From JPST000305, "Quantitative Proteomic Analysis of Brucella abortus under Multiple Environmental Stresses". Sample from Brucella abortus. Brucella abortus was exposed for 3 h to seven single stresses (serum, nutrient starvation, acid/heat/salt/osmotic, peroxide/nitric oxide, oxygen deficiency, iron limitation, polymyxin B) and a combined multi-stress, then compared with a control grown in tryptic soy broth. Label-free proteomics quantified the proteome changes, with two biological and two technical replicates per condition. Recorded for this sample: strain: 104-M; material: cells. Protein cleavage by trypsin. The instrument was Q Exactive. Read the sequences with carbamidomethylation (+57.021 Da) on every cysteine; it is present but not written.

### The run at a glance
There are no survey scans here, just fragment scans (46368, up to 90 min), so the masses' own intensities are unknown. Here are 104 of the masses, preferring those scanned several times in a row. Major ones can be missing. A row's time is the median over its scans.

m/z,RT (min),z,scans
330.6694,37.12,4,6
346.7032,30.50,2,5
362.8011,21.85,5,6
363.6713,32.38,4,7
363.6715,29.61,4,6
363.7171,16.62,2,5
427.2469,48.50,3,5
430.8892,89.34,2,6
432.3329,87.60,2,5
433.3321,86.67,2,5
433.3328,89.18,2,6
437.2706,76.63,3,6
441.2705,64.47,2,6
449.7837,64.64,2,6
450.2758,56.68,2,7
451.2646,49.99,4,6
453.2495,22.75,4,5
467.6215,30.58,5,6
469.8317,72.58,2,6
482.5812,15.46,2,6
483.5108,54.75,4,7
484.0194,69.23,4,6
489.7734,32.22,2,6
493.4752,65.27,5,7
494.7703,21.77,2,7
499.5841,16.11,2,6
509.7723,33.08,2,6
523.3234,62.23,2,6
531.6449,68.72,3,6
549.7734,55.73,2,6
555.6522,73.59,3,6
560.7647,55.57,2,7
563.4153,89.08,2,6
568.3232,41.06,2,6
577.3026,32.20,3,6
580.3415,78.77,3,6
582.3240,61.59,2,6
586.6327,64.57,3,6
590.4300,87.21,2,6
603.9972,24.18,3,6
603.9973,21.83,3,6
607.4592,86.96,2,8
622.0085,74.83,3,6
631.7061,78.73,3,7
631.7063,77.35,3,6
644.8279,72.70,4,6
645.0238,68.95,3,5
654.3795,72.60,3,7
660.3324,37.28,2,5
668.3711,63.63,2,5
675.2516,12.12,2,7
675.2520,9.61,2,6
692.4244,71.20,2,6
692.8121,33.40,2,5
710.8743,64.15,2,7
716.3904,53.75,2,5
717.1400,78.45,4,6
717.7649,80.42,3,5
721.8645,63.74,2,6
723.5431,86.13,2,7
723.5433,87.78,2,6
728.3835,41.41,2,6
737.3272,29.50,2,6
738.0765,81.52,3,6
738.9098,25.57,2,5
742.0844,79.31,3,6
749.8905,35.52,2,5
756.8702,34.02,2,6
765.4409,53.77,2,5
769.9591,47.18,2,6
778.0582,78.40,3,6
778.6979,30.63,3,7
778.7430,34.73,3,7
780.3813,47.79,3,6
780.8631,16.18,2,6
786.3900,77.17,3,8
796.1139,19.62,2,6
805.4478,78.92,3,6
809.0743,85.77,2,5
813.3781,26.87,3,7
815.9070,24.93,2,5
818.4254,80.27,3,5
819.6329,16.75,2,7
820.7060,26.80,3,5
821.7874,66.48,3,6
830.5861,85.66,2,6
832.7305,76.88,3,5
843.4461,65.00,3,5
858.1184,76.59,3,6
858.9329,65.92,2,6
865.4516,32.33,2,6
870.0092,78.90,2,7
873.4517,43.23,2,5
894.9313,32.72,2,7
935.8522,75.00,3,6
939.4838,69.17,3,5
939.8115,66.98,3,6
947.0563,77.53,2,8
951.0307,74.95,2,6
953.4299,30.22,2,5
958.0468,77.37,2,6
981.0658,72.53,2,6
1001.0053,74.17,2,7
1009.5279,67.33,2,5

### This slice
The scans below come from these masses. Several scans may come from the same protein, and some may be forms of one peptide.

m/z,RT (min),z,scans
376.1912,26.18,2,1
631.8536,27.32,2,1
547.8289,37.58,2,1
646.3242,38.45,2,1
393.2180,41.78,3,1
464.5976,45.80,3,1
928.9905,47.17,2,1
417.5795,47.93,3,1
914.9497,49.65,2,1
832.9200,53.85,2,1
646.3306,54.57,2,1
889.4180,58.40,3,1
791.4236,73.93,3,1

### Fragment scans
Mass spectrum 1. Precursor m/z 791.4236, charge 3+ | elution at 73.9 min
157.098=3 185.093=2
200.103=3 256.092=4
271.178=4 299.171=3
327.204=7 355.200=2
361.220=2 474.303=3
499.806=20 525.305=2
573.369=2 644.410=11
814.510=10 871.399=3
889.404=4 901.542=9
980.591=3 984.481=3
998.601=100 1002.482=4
Peak annotations: 361.22 y3, 474.30 y4, 573.37 y5, 644.41 y6, 814.51 y8, 901.54 y9, 998.60 y10, 499.81 y10(2+), 200.10 b3, 299.17 b4, 889.40 b9, 1002.48 b10, 980.59 y10-18, 871.40 b9-18, 984.48 b10-18, 271.18 a4, 157.10 internal GV, 185.09 internal PS, 355.20 internal PSGI, 525.31 internal PSGIAV
Suggested sequence: AAGVLCTESLADSVPSGIAVLVSR (prob. 0.90)
Source protein: UDP-3-O-acylglucosamine N-acyltransferase (lpxD, P0C111)

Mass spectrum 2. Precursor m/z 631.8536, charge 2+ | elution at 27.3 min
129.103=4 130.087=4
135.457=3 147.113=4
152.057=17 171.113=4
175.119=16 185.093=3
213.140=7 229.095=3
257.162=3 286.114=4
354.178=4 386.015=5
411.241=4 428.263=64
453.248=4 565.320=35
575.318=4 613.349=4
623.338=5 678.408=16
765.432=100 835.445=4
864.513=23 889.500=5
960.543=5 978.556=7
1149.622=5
Peak annotations: 175.12 y1, 428.26 y4, 565.32 y5, 678.41 y6, 765.43 y7, 864.51 y8, 978.56 y9, 1149.62 y11, 575.32 y11(2+), 171.11 b2, 835.45 b8, 411.24 y4-17, 960.54 y9-18, 257.16 a3, 623.34 parent-17(2+), 229.10 internal NN, 286.11 internal GNN
Suggested sequence: IGNNVSLHPGVR (prob. 0.99)
Source protein: UDP-3-O-acylglucosamine N-acyltransferase (lpxD, P0C111)

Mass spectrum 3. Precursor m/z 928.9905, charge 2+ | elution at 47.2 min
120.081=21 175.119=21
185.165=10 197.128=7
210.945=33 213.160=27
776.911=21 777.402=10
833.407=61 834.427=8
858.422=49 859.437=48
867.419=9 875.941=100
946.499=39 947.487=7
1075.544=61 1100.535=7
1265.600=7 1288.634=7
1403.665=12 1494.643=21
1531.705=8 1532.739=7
Peak annotations: 175.12 y1, 833.41 y8, 946.50 y9, 1075.54 y10, 1288.63 y12, 1403.67 y13, 1531.71 y14, 213.16 b2, 185.17 a2
Suggested sequence: VIIQDNVEIGANTTVDR (prob. 0.99)
Source protein: UDP-3-O-acylglucosamine N-acyltransferase (lpxD, P0C111)

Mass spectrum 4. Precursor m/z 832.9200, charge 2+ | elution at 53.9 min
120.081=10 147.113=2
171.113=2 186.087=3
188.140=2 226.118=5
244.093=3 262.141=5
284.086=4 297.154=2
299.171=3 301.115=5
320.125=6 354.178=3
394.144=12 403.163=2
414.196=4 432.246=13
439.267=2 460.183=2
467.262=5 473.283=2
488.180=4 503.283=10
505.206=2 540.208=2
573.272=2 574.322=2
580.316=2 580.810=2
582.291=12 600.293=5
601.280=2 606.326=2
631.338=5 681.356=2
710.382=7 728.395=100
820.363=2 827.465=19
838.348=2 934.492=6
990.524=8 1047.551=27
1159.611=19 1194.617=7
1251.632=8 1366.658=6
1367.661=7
Peak annotations: 147.11 y1, 262.14 y2, 432.25 y4, 503.28 y5, 574.32 y6, 631.34 y7, 728.40 y8, 827.47 y9, 990.52 y10, 1047.55 y11, 1194.62 y12, 1251.63 y13, 1366.66 y14, 171.11 b2, 299.17 b3, 414.20 b4, 710.38 y8-18, 820.36 b8-18, 186.09 internal GQ, 226.12 internal PGA, 244.09 internal QD, 297.15 internal PGAA, 301.12 internal GQD, 320.13 internal DGF, 354.18 internal PGAAG, 467.26 internal PGAAGL, 120.08 imm. F, 1367.66 y14+i
Suggested sequence: IGQDGFGYVPGAAGLDK (prob. 0.99)
Source protein: UDP-3-O-acylglucosamine N-acyltransferase (lpxD, P0C111)

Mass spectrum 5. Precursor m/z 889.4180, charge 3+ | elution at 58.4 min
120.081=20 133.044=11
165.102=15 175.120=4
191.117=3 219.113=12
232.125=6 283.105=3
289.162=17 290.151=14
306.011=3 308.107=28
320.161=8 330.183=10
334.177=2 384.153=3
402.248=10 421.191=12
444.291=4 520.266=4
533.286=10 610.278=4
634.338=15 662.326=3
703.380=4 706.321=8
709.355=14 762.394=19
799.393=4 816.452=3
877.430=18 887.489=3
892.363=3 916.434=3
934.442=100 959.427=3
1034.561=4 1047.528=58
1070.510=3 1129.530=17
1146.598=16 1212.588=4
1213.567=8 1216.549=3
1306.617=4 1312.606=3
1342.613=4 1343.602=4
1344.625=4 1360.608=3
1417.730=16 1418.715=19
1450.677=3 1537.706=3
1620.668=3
Peak annotations: 175.12 y1, 289.16 y3, 402.25 y4, 533.29 y5, 634.34 y6, 762.39 y7, 877.43 y8, 934.44 y9, 1047.53 y10, 1146.60 y11, 1306.62 y12, 1450.68 y14, 1537.71 y15, 308.11 b2, 421.19 b3, 520.27 b4, 662.33 b6, 799.39 b7, 959.43 b8, 1129.53 b10, 1216.55 b11, 1360.61 b13, 916.43 y9-18, 1342.61 b13-18, 120.08 imm. F, 133.04 imm. C(cam)
Suggested sequence: FCLVAAHCGISGSCVIGDQTMLGGR (prob. 0.99)
Source protein: UDP-3-O-acylglucosamine N-acyltransferase (lpxD, P0C111)

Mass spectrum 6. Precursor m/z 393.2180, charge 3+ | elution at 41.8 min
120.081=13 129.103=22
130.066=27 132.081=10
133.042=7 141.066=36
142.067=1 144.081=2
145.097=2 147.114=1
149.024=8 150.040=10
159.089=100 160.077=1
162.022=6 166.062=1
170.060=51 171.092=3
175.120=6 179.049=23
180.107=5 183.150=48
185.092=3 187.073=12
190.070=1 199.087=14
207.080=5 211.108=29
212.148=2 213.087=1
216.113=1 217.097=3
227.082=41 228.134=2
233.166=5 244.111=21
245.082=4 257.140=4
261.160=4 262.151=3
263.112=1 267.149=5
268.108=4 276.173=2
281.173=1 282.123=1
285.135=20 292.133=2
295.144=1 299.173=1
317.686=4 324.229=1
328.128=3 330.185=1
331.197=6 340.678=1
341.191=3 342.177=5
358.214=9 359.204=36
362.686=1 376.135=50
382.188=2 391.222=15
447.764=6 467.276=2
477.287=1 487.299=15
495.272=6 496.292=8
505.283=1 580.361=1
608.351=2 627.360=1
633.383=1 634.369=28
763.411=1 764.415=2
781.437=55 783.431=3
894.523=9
Peak annotations: 175.12 y1, 262.15 y2, 359.20 y3, 180.11 y3(2+), 487.30 y4, 634.37 y5, 317.69 y5(2+), 781.44 y6, 391.22 y6(2+), 894.52 y7, 447.76 y7(2+), 496.29 y8(2+), 331.20 y8(3+), 187.07 b2, 341.19 y3-18, 342.18 y3-17, 764.42 y6-17, 358.21 internal PIF, 505.28 internal PIFF, 120.08 imm. F
Suggested sequence: ADPIFFKPSR (prob. 0.99)
Source protein: UDP-3-O-acylglucosamine N-acyltransferase (lpxD, P0C111)

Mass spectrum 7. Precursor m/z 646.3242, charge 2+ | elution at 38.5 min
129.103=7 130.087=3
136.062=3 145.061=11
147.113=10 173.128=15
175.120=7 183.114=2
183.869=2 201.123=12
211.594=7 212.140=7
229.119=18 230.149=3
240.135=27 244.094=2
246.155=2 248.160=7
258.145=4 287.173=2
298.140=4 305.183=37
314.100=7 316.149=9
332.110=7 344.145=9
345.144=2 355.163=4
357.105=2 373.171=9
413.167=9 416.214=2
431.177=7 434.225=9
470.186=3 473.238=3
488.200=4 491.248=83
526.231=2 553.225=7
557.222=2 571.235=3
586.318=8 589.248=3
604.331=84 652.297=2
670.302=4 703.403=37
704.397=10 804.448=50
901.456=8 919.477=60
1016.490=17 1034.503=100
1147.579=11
Peak annotations: 147.11 y1, 248.16 y2, 305.18 y3, 434.23 y4, 491.25 y5, 604.33 y6, 703.40 y7, 804.45 y8, 919.48 y9, 1034.50 y10, 1147.58 y11, 145.06 b2, 258.15 b3, 373.17 b4, 488.20 b5, 589.25 b6, 129.10 y1-18, 130.09 y1-17, 287.17 y3-18, 416.21 y4-18, 473.24 y5-18, 586.32 y6-18, 901.46 y9-18, 1016.49 y10-18, 240.14 b3-18, 355.16 b4-18, 470.19 b5-18, 571.24 b6-18, 670.30 b7-18, 230.15 a3, 173.13 internal SL-28, 183.11 internal SL-18, 201.12 internal SL, 229.12 internal LD, 244.09 internal GEG, 298.14 internal SLD-18, 314.10 internal DDT-18, 316.15 internal SLD, 332.11 internal DDT, 344.15 internal LDD, 345.14 internal GEGT, 431.18 internal SLDD
Suggested sequence: GSLDDTVIGEGTK (prob. 0.99)
Source protein: UDP-3-O-acylglucosamine N-acyltransferase (lpxD, P0C111)

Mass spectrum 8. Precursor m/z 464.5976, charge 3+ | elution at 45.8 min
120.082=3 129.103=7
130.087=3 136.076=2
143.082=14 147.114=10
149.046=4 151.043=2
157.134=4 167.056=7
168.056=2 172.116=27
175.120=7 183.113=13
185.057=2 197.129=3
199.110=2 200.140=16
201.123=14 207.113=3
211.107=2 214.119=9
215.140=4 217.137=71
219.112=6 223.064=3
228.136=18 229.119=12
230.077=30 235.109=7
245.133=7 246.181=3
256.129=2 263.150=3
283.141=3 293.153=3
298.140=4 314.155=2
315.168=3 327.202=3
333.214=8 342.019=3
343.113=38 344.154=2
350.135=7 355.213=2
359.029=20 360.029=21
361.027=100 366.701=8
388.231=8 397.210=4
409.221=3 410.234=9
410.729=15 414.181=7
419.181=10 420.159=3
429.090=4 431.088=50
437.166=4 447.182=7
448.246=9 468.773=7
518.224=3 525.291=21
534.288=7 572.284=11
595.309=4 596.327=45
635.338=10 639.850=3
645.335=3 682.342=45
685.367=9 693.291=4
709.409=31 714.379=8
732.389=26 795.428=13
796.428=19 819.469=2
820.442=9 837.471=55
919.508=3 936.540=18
Peak annotations: 175.12 y1, 388.23 y3, 525.29 y4, 263.15 y4(2+), 596.33 y5, 709.41 y6, 355.21 y6(2+), 837.47 y7, 936.54 y8, 468.77 y8(2+), 639.85 y11(2+), 229.12 b2, 820.44 y7-17, 410.73 y7-17(2+), 919.51 y8-17, 211.11 b2-18, 201.12 a2, 315.17 a3, 327.20 internal NLV
Suggested sequence: IDNLVQIAHNVR (prob. 0.99)
Source protein: UDP-3-O-acylglucosamine N-acyltransferase (lpxD, P0C111)
Likely co-fragmented peptide: MLSFDSVK, 2+, precursor 463.74. Ions: 147.11 y1, 245.13 b2, 246.18 y2, 333.21 y3, 595.31 y5, 682.34 y6, 795.43 y7

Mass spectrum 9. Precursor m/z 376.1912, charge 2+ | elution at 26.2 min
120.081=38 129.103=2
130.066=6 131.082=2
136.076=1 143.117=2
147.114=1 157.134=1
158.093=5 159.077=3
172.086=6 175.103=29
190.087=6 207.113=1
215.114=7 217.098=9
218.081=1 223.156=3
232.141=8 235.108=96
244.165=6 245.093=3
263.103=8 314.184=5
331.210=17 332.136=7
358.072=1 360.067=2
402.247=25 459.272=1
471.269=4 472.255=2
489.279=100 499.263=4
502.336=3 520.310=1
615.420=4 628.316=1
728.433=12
Peak annotations: 232.14 y2, 331.21 y3, 402.25 y4, 489.28 y5, 263.10 b2, 158.09 y1-17, 215.11 y2-17, 314.18 y3-17, 471.27 y5-18, 472.26 y5-17, 245.09 b2-18, 235.11 a2, 131.08 internal SA-28, 159.08 internal SA, 120.08 imm. F
Suggested sequence: DFSAVGR (prob. 0.99)
Source protein: UDP-3-O-acylglucosamine N-acyltransferase (lpxD, P0C111)

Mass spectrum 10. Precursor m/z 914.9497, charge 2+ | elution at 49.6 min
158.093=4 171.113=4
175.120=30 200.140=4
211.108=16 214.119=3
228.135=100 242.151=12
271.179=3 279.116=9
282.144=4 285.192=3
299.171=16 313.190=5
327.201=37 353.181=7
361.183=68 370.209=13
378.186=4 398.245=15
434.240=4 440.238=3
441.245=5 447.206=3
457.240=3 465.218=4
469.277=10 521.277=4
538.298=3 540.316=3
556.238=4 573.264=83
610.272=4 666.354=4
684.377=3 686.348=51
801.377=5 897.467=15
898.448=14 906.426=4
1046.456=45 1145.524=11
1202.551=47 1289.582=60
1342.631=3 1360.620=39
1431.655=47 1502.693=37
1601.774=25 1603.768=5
Peak annotations: 175.12 y1, 361.18 y3, 573.26 y5, 686.35 y6, 801.38 y7, 1046.46 y9, 1145.52 y10, 1202.55 y11, 1289.58 y12, 1360.62 y13, 1431.66 y14, 1502.69 y15, 1601.77 y16, 228.14 b2, 327.20 b3, 398.25 b4, 469.28 b5, 540.32 b6, 158.09 y1-17, 556.24 y5-17, 211.11 b2-17, 666.35 b8-18, 200.14 a2, 171.11 internal VA, 214.12 internal AAA, 242.15 internal VAA, 299.17 internal QVA, 313.19 internal VAAA, 370.21 internal QVAA
Suggested sequence: VQVAAASGVMNDIPDGER (prob. 0.99)
Source protein: UDP-3-O-acylglucosamine N-acyltransferase (lpxD, P0C111)

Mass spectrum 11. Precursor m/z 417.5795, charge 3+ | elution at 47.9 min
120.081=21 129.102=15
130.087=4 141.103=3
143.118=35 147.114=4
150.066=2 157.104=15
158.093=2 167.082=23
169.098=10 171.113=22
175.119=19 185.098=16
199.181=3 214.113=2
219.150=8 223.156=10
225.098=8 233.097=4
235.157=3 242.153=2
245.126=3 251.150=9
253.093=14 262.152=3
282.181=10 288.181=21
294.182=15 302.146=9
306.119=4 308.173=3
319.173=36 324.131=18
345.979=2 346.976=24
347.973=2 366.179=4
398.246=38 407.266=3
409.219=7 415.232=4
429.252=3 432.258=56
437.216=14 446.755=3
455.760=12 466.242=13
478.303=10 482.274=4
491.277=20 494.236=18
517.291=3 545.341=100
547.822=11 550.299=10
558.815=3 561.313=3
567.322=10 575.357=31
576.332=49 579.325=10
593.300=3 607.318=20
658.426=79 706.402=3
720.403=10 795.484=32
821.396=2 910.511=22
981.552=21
Peak annotations: 175.12 y1, 262.15 y2, 319.17 y3, 432.26 y4, 545.34 y5, 658.43 y6, 795.48 y7, 398.25 y7(2+), 910.51 y8, 455.76 y8(2+), 981.55 y9, 491.28 y9(2+), 547.82 y10(2+), 576.33 y11(2+), 593.30 b6, 158.09 y1-17, 245.13 y2-17, 302.15 y3-17, 415.23 y4-17, 446.76 y8-18(2+), 482.27 y9-18(2+), 567.32 y11-18(2+), 129.10 a2, 143.12 internal GL-28, 171.11 internal GL, 223.16 internal HL-28, 225.10 internal DH-28, 242.15 internal GLA, 251.15 internal HL, 253.09 internal DH, 324.13 internal ADH, 366.18 internal DHL, 437.22 internal LADH
Suggested sequence: VGLADHLIIGSR (prob. 0.99)
Source protein: UDP-3-O-acylglucosamine N-acyltransferase (lpxD, P0C111)

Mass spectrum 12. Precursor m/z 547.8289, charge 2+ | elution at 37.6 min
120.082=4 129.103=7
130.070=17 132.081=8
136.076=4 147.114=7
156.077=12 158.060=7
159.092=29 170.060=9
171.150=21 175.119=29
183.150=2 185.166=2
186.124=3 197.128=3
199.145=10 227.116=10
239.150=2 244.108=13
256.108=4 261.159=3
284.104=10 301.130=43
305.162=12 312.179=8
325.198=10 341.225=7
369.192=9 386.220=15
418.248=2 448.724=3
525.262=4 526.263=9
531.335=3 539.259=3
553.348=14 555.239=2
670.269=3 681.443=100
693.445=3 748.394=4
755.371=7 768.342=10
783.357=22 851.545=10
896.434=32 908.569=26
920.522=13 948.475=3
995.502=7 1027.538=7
Peak annotations: 147.11 y1, 681.44 y6, 341.23 y6(2+), 851.55 y8, 908.57 y9, 244.11 b2, 301.13 b3, 129.10 y1-18, 325.20 internal PAR, 159.09 imm. W
Suggested sequence: WGGIPARPIK (prob. 0.99)
Source protein: UDP-3-O-acylglucosamine N-acyltransferase (lpxD, P0C111)

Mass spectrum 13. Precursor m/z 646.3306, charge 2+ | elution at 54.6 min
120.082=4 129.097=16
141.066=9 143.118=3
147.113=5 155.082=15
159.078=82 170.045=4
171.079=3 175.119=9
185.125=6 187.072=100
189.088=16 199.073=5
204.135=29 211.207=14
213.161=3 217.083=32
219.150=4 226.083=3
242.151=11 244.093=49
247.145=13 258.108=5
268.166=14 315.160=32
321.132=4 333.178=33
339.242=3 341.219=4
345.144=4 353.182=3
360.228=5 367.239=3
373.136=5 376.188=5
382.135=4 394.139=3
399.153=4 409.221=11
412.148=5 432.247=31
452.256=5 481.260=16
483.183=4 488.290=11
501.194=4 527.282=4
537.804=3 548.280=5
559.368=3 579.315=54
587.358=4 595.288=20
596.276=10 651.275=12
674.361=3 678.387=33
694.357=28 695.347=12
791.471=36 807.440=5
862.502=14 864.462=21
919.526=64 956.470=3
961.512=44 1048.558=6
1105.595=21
Peak annotations: 147.11 y1, 204.14 y2, 333.18 y3, 432.25 y4, 579.32 y5, 678.39 y6, 791.47 y7, 862.50 y8, 919.53 y9, 1048.56 y10, 1105.60 y11, 187.07 b2, 244.09 b3, 373.14 b4, 501.19 b6, 226.08 b3-18, 412.15 b5-18, 483.18 b6-18, 596.28 b7-18, 159.08 a2, 345.14 a4, 213.16 internal LV, 219.15 internal VF-28, 242.15 internal GAL, 247.15 internal VF, 258.11 internal AGE, 341.22 internal GALV, 360.23 internal LVF, 376.19 internal FVE, 120.08 imm. F
Suggested sequence: DAGEGALVFVEGK (prob. 0.99)
Source protein: UDP-3-O-acylglucosamine N-acyltransferase (lpxD, P0C111)
Likely co-fragmented peptide: SELPGIVADYAR, 2+, precursor 645.84. Ions: 175.12 y1, 217.08 b2, 409.22 y3, 595.29 y5, 694.36 y6, 807.44 y7, 864.46 y8, 961.51 y9

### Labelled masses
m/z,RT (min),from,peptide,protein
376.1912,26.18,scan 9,DFSAVGR,lpxD
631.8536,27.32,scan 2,IGNNVSLHPGVR,lpxD
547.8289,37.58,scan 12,WGGIPARPIK,lpxD
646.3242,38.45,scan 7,GSLDDTVIGEGTK,lpxD
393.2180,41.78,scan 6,ADPIFFKPSR,lpxD
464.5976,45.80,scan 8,IDNLVQIAHNVR,lpxD
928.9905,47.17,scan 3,VIIQDNVEIGANTTVDR,lpxD
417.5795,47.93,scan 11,VGLADHLIIGSR,lpxD
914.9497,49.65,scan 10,VQVAAASGVMNDIPDGER,lpxD
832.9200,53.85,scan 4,IGQDGFGYVPGAAGLDK,lpxD
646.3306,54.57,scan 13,DAGEGALVFVEGK,lpxD
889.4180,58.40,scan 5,FCLVAAHCGISGSCVIGDQTMLGGR,lpxD
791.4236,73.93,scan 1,AAGVLCTESLADSVPSGIAVLVSR,lpxD

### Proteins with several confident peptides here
- Scans 1, 2, 3, 4, 5, 6, 7, 8, 9, 10, 11, 12 and 13: 13 peptides of UDP-3-O-acylglucosamine N-acyltransferase (lpxD, P0C111). These scans cover residues 2-11, 44-56, 67-90, 95-101, 184-212, 219-260 and 264-328 of its 351 residues.